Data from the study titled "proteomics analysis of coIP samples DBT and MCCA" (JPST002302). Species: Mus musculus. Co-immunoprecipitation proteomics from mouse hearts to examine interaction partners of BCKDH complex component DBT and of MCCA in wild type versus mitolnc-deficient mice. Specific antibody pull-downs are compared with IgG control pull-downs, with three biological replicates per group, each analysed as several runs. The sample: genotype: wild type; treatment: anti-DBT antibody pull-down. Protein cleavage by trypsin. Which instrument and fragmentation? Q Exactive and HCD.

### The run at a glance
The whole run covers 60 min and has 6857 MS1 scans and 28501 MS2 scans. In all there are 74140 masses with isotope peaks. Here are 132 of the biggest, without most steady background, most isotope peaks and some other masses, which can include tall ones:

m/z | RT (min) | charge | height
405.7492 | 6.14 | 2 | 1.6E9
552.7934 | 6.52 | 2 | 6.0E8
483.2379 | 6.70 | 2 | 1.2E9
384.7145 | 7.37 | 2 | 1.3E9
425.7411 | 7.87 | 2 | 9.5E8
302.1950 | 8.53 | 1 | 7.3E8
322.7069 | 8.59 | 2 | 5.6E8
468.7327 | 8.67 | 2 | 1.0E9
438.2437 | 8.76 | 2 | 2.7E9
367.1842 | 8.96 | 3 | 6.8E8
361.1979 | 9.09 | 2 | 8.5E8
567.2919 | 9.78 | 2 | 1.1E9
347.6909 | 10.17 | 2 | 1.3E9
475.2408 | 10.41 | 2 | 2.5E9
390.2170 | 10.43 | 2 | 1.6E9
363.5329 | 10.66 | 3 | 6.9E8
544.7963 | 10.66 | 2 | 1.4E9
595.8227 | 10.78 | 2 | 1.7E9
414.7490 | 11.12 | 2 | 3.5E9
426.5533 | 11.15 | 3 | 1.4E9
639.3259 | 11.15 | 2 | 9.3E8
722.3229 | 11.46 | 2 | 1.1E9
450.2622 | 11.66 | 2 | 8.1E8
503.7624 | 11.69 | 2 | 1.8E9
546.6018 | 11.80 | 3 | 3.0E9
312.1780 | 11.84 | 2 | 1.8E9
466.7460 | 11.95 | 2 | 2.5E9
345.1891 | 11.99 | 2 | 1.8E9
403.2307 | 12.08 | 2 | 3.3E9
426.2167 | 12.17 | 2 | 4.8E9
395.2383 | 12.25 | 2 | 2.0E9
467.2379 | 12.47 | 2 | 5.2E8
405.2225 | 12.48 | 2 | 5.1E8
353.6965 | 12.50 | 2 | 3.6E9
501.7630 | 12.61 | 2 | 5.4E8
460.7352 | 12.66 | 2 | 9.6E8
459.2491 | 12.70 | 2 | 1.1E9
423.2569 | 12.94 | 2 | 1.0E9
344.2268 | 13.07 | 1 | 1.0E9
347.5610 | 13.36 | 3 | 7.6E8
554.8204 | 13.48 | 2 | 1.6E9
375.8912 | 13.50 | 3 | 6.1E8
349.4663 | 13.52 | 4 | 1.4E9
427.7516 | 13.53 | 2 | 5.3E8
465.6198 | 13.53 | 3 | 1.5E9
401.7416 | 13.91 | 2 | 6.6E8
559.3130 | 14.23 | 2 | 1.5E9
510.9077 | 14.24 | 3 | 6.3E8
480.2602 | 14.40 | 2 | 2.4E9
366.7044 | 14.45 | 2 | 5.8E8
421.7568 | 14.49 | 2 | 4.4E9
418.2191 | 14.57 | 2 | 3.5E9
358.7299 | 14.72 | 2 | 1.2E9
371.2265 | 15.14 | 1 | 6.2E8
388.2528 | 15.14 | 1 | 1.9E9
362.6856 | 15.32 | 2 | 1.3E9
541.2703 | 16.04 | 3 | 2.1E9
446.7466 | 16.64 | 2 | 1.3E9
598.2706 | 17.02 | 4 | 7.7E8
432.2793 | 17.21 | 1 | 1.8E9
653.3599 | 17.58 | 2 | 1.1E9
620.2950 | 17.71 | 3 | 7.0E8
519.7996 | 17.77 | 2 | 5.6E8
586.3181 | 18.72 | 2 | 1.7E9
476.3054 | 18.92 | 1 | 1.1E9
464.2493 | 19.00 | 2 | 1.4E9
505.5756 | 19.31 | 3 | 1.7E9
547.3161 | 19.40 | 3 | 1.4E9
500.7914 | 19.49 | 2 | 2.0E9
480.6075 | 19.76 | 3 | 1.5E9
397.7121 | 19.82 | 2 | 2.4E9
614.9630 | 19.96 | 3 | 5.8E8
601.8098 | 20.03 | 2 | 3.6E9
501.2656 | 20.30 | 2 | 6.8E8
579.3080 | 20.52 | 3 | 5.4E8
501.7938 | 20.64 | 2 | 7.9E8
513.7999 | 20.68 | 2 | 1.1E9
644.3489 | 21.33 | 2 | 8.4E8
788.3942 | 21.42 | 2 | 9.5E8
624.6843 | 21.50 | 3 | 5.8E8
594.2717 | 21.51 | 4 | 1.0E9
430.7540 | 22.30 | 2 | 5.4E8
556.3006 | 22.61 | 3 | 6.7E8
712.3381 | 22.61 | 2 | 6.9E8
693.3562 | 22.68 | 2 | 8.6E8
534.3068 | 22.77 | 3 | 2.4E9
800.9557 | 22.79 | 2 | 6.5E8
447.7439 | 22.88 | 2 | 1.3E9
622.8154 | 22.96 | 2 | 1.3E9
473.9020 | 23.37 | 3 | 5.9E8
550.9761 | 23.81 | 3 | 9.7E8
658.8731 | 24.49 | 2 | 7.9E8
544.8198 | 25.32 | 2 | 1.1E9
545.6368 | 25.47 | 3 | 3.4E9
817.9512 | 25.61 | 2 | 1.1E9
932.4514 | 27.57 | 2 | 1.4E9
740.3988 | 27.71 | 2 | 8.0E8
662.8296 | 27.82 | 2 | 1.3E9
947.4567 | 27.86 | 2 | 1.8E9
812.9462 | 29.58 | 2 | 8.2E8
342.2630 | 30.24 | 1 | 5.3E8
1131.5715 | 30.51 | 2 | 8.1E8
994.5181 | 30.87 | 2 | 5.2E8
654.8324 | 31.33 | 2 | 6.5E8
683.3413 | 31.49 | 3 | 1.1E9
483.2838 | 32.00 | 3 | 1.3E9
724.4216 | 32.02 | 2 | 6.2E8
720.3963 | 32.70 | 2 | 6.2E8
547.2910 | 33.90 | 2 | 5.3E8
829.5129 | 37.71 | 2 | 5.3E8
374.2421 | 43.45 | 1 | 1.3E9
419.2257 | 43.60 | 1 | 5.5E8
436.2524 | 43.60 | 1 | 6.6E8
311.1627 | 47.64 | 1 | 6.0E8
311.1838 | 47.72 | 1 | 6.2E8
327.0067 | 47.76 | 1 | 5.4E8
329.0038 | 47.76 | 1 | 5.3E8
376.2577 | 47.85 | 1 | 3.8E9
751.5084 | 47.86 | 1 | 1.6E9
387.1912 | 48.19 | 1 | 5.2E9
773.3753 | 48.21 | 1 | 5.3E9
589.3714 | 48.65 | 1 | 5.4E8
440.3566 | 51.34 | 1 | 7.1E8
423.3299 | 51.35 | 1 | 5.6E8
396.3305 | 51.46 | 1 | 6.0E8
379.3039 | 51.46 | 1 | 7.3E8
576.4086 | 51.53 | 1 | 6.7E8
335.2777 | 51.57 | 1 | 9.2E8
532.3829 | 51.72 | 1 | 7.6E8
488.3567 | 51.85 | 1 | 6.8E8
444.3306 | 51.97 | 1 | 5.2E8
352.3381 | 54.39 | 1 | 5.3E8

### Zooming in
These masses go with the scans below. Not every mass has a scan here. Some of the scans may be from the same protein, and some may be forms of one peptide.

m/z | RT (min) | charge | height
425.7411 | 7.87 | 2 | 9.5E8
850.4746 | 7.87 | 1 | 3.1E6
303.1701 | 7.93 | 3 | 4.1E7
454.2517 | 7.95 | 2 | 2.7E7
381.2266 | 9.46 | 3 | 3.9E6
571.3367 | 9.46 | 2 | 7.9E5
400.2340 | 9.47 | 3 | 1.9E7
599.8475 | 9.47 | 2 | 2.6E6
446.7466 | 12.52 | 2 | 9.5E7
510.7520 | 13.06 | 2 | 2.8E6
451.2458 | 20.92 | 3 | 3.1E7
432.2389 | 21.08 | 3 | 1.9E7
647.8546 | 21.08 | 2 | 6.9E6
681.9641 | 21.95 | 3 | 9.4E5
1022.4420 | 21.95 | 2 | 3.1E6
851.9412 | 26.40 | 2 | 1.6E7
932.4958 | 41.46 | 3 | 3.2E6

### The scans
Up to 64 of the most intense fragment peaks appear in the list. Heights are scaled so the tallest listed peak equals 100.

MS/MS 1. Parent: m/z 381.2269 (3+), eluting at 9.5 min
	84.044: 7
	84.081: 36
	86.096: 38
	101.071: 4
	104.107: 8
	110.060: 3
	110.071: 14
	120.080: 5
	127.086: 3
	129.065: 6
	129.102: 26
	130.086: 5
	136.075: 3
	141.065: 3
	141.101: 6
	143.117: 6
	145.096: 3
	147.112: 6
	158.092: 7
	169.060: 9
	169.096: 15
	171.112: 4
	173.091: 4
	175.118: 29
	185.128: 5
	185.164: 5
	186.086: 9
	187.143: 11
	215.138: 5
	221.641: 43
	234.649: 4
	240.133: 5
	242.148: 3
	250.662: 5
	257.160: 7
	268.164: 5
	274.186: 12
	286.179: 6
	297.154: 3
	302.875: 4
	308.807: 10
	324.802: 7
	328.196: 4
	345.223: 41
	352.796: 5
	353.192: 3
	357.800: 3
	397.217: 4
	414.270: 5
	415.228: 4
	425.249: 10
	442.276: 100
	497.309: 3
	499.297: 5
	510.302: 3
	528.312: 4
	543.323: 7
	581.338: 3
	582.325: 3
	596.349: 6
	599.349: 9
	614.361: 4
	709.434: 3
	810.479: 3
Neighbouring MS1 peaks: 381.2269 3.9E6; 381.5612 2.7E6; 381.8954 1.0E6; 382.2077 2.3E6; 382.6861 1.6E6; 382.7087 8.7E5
Sequence: GQKTLATPAVR [0.99]
Peak assignments: 84.044 imm Q-NH3, 84.081 imm K-NH3, 86.096 imm L/I, 101.071 imm Q, 141.101 internal-PA-CO, 143.117 internal-AV-CO, 145.096 internal-AT-CO, 158.092 a2, 169.060 b2-NH3, 169.096 internal-PA, 171.112 internal-AV, 173.091 internal-AT, 175.118 y1, 185.128 internal-LA, 186.086 b2, 187.143 internal-TL-CO, 215.138 internal-TL, 221.641 y4++, 257.160 y2-NH3, 268.164 internal-PAV, 274.186 y2, 297.154 b3-NH3, 328.196 y3-NH3, 345.223 y3, 397.217 b4-H2O, 414.270 internal-KTLA, 415.228 b4, 425.249 y4-NH3, 442.276 y4, 510.302 b5-H2O, 528.312 b5, 543.323 y5, 581.338 b6-H2O, 582.325 b6-NH3, 596.349 y6-H2O, 599.349 b6, 614.361 y6, 709.434 y7-H2O, 810.479 y8-H2O

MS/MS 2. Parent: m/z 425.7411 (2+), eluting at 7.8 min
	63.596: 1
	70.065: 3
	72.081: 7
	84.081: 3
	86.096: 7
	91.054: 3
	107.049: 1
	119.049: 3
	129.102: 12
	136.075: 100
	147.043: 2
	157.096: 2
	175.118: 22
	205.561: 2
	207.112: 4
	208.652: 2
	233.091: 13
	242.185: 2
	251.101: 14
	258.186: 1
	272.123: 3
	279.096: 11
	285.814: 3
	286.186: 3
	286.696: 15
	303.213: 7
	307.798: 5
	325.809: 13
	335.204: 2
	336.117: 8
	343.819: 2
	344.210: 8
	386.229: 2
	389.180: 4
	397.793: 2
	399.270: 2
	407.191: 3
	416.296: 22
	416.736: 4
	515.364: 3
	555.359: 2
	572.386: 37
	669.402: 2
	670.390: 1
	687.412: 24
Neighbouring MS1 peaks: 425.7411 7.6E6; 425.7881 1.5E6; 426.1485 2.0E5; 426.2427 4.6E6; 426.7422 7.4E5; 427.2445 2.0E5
Sequence: YDGVIKR [0.99]
Peak assignments: 72.081 imm V, 84.081 imm K-NH3, 86.096 imm L/I, 129.102 internal-GV-CO, 136.075 imm Y, 157.096 internal-GV, 175.118 y1, 242.185 internal-IK, 251.101 a2, 258.186 y4++, 272.123 internal-DGV, 279.096 b2, 286.186 y2-NH3, 286.696 y5++, 303.213 y2, 335.204 y6-H2O++, 336.117 b3, 344.210 y6++, 399.270 y3-NH3, 416.296 y3, 416.736 precursor-H2O++, 515.364 y4, 555.359 y5-NH3, 572.386 y5, 669.402 y6-H2O, 670.390 y6-NH3, 687.412 y6

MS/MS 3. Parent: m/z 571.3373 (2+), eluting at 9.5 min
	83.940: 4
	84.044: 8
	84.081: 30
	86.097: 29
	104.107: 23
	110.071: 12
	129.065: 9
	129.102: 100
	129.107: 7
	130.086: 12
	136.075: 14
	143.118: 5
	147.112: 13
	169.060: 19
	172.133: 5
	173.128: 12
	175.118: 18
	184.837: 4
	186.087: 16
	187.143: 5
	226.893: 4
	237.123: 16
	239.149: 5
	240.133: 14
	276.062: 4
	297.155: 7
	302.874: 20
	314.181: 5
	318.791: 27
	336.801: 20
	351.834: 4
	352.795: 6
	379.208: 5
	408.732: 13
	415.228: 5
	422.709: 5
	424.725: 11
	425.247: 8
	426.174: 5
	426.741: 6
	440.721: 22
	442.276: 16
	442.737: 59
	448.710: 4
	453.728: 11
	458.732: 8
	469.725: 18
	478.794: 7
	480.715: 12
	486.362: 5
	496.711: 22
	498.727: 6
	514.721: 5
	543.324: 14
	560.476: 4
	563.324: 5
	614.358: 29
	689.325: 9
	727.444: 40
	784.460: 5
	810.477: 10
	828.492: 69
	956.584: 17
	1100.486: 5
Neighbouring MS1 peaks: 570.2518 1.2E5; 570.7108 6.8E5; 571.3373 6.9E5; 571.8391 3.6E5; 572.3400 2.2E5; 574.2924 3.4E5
The same neutral mass as scan 1, at another charge and at about the same time. Shared peaks include scan 1's b2, b4, y1, y4, y5 and y6.
Sequence: GQKTLATPAVR [0.99]
Peak assignments: 84.044 imm Q-NH3, 84.081 imm K-NH3, 86.097 imm L/I, 169.060 b2-NH3, 175.118 y1, 186.087 b2, 297.155 b3-NH3, 314.181 b3, 415.228 b4, 425.247 y4-NH3, 442.276 y4, 478.794 y9++, 543.324 y5, 614.358 y6, 727.444 y7, 810.477 y8-H2O, 828.492 y8, 956.584 y9

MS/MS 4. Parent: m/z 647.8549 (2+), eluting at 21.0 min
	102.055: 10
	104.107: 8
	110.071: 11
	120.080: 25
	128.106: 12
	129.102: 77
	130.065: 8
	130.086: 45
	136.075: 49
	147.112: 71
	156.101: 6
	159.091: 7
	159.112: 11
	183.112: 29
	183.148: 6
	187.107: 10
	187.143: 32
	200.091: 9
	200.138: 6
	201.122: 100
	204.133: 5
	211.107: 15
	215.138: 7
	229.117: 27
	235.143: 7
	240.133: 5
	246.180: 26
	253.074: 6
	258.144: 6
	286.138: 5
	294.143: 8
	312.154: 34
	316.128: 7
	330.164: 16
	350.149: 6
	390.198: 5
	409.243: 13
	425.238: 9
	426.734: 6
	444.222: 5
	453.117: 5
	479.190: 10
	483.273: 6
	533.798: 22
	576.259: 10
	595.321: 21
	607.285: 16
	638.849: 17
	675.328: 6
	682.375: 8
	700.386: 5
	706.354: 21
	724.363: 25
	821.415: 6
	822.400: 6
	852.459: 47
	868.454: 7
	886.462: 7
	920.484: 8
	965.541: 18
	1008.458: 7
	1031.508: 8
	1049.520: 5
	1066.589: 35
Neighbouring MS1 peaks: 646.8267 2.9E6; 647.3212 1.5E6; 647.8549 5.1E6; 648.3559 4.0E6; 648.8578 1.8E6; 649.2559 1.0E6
Sequence: EVTIKEWYVK [0.99]
Peak assignments: 102.055 a1, 129.102 y1-H2O, 130.086 y1-NH3, 136.075 imm Y, 147.112 y1, 159.091 imm W, 187.143 internal-TI-CO, 201.122 a2, 211.107 b2-H2O, 215.138 internal-TI, 229.117 b2, 240.133 internal-KE-H2O, 246.180 y2, 258.144 internal-KE, 312.154 b3-H2O, 316.128 internal-EW, 330.164 b3, 350.149 internal-WY, 409.243 y3, 425.238 b4-H2O, 426.734 y6++, 444.222 internal-KEW, 479.190 internal-EWY, 483.273 y7++, 533.798 y8++, 595.321 y4, 607.285 internal-KEWY, 638.849 precursor-H2O++, 682.375 b6-H2O, 700.386 b6, 706.354 y5-H2O, 724.363 y5, 852.459 y6, 868.454 b7-H2O, 886.462 b7, 965.541 y7, 1031.508 b8-H2O, 1049.520 b8, 1066.589 y8

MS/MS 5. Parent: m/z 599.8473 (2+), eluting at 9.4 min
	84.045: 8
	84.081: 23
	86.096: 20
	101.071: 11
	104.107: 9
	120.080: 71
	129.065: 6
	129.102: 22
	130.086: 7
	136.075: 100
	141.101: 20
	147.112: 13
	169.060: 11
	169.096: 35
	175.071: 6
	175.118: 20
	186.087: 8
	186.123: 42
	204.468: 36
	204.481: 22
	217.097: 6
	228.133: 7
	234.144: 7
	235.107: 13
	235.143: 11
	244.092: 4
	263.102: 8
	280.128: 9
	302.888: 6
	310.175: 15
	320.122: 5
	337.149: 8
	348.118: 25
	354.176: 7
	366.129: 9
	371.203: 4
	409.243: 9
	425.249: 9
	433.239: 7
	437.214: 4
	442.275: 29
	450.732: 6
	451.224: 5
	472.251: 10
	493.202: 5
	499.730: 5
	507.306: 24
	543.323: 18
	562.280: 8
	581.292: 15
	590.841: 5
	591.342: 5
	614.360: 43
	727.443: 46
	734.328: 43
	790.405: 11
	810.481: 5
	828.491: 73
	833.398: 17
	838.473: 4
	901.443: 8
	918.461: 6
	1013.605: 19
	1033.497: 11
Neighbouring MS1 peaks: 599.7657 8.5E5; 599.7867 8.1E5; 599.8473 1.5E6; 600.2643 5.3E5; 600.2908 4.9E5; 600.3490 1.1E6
Compared with scan 3, the neutral mass is about 57.02 Da heavier. Recurring here: that scan's b2, y1, y4, y5, y6, y7 and y8. Shifted by that mass, divided by the ion's charge: scan 3's b3 to 371.203, b4 to 472.251, y9 to 1013.605, y9++ to 507.306.
Sequence: GQK[Carbamidomethyl]TLATPAVR [0.90]
Peak assignments: 84.045 imm Q-NH3, 86.096 imm L/I, 101.071 imm Q, 169.060 b2-NH3, 175.118 y1, 186.087 b2, 354.176 b3-NH3, 371.203 b3, 425.249 y4-NH3, 442.275 y4, 472.251 b4, 507.306 y9++, 543.323 y5, 590.841 precursor-H2O++, 591.342 precursor-H2O++ M+1, 614.360 y6, 727.443 y7, 810.481 y8-H2O, 828.491 y8, 1013.605 y9

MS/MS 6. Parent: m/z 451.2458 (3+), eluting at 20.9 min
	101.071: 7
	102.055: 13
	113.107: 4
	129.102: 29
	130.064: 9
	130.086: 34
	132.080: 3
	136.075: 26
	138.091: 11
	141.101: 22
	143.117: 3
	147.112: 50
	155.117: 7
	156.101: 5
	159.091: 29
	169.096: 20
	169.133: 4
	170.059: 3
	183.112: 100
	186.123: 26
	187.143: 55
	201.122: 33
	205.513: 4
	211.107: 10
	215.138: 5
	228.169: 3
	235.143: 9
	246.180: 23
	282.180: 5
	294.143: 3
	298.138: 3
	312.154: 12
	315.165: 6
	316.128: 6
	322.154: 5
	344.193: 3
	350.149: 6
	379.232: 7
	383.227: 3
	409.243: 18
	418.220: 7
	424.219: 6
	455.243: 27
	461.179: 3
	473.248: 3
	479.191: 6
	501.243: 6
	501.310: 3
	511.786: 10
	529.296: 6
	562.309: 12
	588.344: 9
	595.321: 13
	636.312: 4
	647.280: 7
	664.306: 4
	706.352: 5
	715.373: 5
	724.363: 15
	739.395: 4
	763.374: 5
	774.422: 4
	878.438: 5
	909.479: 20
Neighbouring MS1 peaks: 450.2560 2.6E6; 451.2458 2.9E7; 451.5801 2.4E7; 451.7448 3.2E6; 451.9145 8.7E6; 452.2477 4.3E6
Relative to scan 4, the neutral mass is about 57.02 Da heavier. Recurring here: that scan's y1, y2, y3, y4 and y5. Moved by the same mass, divided by the ion's charge: that scan's y6 to 909.479, y6++ to 455.243, y7++ to 511.786, y8++ to 562.309.
Sequence: EVTIK[Carbamidomethyl]EWYVK [0.75]
Peak assignments: 102.055 a1, 129.102 y1-H2O, 130.086 y1-NH3, 136.075 imm Y, 147.112 y1, 159.091 imm W, 187.143 internal-TI-CO, 201.122 a2, 211.107 b2-H2O, 215.138 internal-TI, 228.169 y2-H2O, 246.180 y2, 312.154 b3-H2O, 315.165 internal-K[Carbamidomethyl]E, 316.128 internal-EW, 322.154 internal-WY-CO, 350.149 internal-WY, 409.243 y3, 455.243 y6++, 461.179 internal-EWY-H2O, 479.191 internal-EWY, 501.243 internal-K[Carbamidomethyl]EW, 511.786 y7++, 529.296 internal-TIK[Carbamidomethyl]E, 562.309 y8++, 595.321 y4, 664.306 internal-K[Carbamidomethyl]EWY, 706.352 y5-H2O, 724.363 y5, 739.395 b6-H2O, 909.479 y6

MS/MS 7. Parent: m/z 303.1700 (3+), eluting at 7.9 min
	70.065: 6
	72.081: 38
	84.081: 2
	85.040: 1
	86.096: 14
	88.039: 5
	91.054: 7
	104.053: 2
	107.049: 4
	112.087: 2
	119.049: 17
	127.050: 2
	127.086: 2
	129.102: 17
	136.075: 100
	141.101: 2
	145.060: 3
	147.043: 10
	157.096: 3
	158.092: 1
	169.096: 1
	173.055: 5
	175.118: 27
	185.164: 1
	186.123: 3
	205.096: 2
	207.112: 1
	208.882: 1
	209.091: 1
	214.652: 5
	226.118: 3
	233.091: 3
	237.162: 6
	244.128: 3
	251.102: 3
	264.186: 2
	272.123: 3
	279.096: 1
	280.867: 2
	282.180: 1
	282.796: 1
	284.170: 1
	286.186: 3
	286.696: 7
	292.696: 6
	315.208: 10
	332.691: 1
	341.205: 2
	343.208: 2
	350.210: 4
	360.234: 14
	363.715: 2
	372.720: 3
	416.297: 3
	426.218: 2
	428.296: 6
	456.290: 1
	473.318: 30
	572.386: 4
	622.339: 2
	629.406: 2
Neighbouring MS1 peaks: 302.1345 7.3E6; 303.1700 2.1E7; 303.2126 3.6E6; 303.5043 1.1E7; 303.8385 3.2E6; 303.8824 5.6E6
Against scan 2, this peptide measures about 57.02 Da heavier. Shared peaks include that scan's b2 and y1. Moved by the same mass, divided by the ion's charge: scan 2's y2 to 360.234, y3 to 473.318, y4 to 572.386, y4++ to 286.696, y5 to 629.406.
Sequence: YDGVIK[Carbamidomethyl]R [0.90]
Peak assignments: 72.081 imm V, 86.096 imm L/I, 88.039 imm D, 112.087 imm R-NH3, 129.102 internal-GV-CO, 136.075 imm Y, 145.060 internal-DG-CO, 157.096 internal-GV, 158.092 y1-NH3, 173.055 internal-DG, 175.118 y1, 237.162 y3++, 251.102 a2, 272.123 internal-DGV, 279.096 b2, 286.696 y4++, 315.208 y5++, 343.208 y2-NH3, 360.234 y2, 363.715 y6-H2O++, 372.720 y6++, 456.290 y3-NH3, 473.318 y3, 572.386 y4, 629.406 y5

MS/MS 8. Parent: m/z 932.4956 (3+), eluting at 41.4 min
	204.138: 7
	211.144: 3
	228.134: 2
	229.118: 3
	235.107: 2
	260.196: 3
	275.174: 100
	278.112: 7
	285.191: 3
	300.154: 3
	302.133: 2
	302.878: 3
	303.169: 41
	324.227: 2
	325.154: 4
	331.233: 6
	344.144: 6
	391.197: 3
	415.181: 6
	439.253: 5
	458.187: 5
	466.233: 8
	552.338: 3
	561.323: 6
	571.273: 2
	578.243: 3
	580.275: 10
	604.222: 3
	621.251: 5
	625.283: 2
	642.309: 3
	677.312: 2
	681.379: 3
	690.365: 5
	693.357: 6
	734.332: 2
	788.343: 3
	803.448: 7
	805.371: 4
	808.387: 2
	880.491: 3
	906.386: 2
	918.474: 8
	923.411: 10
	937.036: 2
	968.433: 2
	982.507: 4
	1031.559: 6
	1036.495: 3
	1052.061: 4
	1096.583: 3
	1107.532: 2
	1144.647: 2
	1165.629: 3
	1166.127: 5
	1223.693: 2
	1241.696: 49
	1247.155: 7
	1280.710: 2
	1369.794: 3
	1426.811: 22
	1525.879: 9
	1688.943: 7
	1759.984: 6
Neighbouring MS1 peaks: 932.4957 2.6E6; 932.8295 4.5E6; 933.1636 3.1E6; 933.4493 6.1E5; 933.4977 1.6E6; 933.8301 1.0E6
Sequence: [Delta:H(2)C(2)]-LYYNLDDIAYVGKPLIDIETEALK [0.85]
Peak assignments: 211.144 internal-PL, 228.134 internal-NL, 229.118 internal-LD, 235.107 internal-AY, 260.196 y2, 275.174 a2, 278.112 internal-YN, 285.191 internal-VGK, 300.154 internal-DIA, 302.133 internal-TEA, 303.169 b2, 324.227 internal-PLI, 331.233 y3, 344.144 internal-LDD, 391.197 internal-YNL, 415.181 internal-DDIA, 439.253 internal-PLID, 458.187 internal-NLDD, 466.233 b3, 552.338 internal-PLIDI, 561.323 y5, 580.275 b4, 681.379 internal-PLIDIE, 690.365 y6, 693.357 b5, 803.448 y7, 808.387 b6, 880.491 y16++, 906.386 b7-NH3, 918.474 y8, 923.411 b7, 937.036 y17++, 1031.559 y9, 1036.495 b8, 1052.061 y19++, 1107.532 b9, 1144.647 y10, 1165.629 y21++, 1166.127 y21++ M+1, 1223.693 y11-H2O, 1241.696 y11, 1247.155 y22++, 1369.794 y12, 1426.811 y13, 1525.879 y14, 1688.943 y15, 1759.984 y16

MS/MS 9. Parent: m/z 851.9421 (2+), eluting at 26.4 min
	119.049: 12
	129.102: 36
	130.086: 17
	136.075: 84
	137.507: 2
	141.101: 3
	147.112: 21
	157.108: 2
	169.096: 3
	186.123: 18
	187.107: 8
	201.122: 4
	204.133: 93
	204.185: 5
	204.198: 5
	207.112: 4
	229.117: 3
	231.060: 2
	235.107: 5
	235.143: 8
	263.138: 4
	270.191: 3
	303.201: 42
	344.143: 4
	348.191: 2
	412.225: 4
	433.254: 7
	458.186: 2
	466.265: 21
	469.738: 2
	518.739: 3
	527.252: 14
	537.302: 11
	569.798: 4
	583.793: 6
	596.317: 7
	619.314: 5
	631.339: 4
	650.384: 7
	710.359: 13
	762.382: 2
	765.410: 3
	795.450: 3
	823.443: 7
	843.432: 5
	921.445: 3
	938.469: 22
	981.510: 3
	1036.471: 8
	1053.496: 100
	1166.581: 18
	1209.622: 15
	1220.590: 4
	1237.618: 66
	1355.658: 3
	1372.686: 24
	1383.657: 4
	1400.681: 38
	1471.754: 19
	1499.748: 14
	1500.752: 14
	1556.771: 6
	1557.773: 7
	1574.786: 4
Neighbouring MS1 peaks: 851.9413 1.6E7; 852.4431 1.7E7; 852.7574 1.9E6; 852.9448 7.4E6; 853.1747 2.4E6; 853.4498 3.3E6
Sequence: RLYYNLDDIAYVGK [0.99]
Peak assignments: 129.102 y1-H2O, 130.086 y1-NH3, 136.075 imm Y, 147.112 y1, 186.123 y2-H2O, 187.107 y2-NH3, 201.122 internal-LD-CO, 204.133 y2, 207.112 internal-AY-CO, 229.117 internal-LD, 231.060 internal-DD, 235.107 internal-AY, 235.143 internal-YV-CO, 263.138 internal-YV, 270.191 b2, 303.201 y3, 344.143 internal-LDD, 348.191 internal-IAY, 433.254 b3, 458.186 internal-NLDD, 466.265 y4, 469.738 b7++, 518.739 b8-NH3++, 527.252 b8++, 537.302 y5, 583.793 b9++, 596.317 b4, 619.314 b10++, 650.384 y6, 710.359 b5, 765.410 y7, 795.450 a6, 823.443 b6, 843.432 precursor-NH3++, 921.445 b7-NH3, 938.469 b7, 1036.471 b8-NH3, 1053.496 b8, 1166.581 b9, 1209.622 a10, 1220.590 b10-NH3, 1237.618 b10, 1372.686 a11, 1383.657 b11-NH3, 1400.681 b11, 1471.754 a12, 1499.748 b12, 1500.752 b12 M+1, 1556.771 b13, 1557.773 b13 M+1

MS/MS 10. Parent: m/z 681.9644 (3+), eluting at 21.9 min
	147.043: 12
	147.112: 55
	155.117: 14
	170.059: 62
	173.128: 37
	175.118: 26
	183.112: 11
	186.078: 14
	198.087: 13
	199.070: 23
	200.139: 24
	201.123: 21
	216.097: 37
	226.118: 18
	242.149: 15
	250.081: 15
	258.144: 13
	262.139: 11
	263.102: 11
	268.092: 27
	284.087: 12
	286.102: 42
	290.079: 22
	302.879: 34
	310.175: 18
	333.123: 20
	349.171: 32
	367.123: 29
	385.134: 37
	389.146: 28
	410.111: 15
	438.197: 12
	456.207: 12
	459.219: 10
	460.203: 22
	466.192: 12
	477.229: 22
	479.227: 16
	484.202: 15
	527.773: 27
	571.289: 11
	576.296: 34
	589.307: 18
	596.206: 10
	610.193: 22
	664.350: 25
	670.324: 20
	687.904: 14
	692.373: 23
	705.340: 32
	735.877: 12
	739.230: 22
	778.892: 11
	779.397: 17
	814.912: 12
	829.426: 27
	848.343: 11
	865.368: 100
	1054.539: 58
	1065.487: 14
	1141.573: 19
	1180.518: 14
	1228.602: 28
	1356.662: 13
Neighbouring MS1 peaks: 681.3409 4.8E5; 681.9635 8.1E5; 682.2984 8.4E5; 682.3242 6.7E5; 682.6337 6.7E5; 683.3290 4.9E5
Sequence: EGDTVSQFDSIC[Carbamidomethyl]EVQSDK [0.99]
Peak assignments: 147.112 y1, 262.139 y2, 284.087 b3-H2O, 349.171 y3, 385.134 b4-H2O, 389.146 internal-C[Carbamidomethyl]EV, 459.219 y4-H2O, 460.203 y4-NH3, 477.229 y4, 484.202 b5-H2O, 576.296 y5, 705.340 y6, 848.343 y7-NH3, 865.368 y7, 1065.487 y9, 1180.518 y10

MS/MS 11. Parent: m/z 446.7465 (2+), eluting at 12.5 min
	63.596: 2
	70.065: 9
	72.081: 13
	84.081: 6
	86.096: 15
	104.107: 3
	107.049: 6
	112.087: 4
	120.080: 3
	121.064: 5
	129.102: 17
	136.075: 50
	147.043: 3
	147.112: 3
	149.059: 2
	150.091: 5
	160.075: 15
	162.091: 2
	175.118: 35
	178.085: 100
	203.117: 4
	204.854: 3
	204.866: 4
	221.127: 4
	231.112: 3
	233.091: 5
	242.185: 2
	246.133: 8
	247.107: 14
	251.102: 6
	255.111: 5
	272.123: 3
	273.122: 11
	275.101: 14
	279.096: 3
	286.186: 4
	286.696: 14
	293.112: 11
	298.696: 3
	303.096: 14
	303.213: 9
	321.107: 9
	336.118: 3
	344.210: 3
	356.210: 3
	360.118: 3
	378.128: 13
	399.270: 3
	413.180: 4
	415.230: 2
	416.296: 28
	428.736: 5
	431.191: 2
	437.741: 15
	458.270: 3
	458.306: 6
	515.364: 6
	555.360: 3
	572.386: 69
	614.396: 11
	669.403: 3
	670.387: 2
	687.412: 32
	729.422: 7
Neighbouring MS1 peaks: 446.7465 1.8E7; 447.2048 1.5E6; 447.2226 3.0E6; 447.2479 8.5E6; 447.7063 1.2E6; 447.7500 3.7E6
Compared with scan 2, this peptide measures about 42.01 Da heavier. The peaks in common include that scan's y1, y2, y3, y4, y5, y5++, y6 and y6++. Shifted by that mass: that scan's b2 to 321.107, b3 to 378.128.
Sequence: [Acetyl]-YDGVIKR [0.85]
Peak assignments: 72.081 imm V, 84.081 imm K-NH3, 86.096 imm L/I, 112.087 imm R-NH3, 136.075 imm Y, 175.118 y1, 178.085 a1, 242.185 internal-IK, 272.123 internal-DGV, 286.186 y2-NH3, 286.696 y5++, 293.112 a2, 303.096 b2-H2O, 303.213 y2, 321.107 b2, 344.210 y6++, 360.118 b3-H2O, 378.128 b3, 399.270 y3-NH3, 416.296 y3, 437.741 precursor-H2O++, 515.364 y4, 555.360 y5-NH3, 572.386 y5, 669.403 y6-H2O, 670.387 y6-NH3, 687.412 y6

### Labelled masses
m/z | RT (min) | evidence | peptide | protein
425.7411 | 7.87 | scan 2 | YDGVIKR | Dbt
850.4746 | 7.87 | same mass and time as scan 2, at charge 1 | YDGVIKR | Dbt
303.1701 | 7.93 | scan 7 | YDGVIK[Carbamidomethyl]R | Dbt
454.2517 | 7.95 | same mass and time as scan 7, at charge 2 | YDGVIK[Carbamidomethyl]R | Dbt
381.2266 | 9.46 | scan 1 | GQKTLATPAVR | Dbt
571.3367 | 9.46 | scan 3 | GQKTLATPAVR | Dbt
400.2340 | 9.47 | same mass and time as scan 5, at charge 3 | GQK[Carbamidomethyl]TLATPAVR | Dbt
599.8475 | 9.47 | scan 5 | GQK[Carbamidomethyl]TLATPAVR | Dbt
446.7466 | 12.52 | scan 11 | [Acetyl]-YDGVIKR | Dbt
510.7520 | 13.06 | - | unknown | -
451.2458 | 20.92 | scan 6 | EVTIK[Carbamidomethyl]EWYVK (uncertain) | Dbt, if the peptide is right
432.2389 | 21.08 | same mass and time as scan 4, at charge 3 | EVTIKEWYVK | Dbt
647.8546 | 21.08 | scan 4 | EVTIKEWYVK | Dbt
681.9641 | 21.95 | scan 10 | EGDTVSQFDSIC[Carbamidomethyl]EVQSDK | Dbt
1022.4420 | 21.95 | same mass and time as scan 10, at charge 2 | EGDTVSQFDSIC[Carbamidomethyl]EVQSDK | Dbt
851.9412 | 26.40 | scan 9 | RLYYNLDDIAYVGK | Dbt
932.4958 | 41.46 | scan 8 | [Delta:H(2)C(2)]-LYYNLDDIAYVGKPLIDIETEALK | Dbt

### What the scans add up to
- Scans 1, 2, 3, 4, 5, 7, 8, 9, 10 and 11: 6 peptides of Lipoamide acyltransferase component of branched-chain alpha-keto acid dehydrogenase complex, mitochondrial (Dbt, P53395). These scans cover residues 78-105, 114-144 and 168-178 of its 482 residues. Scan 6 may belong here too.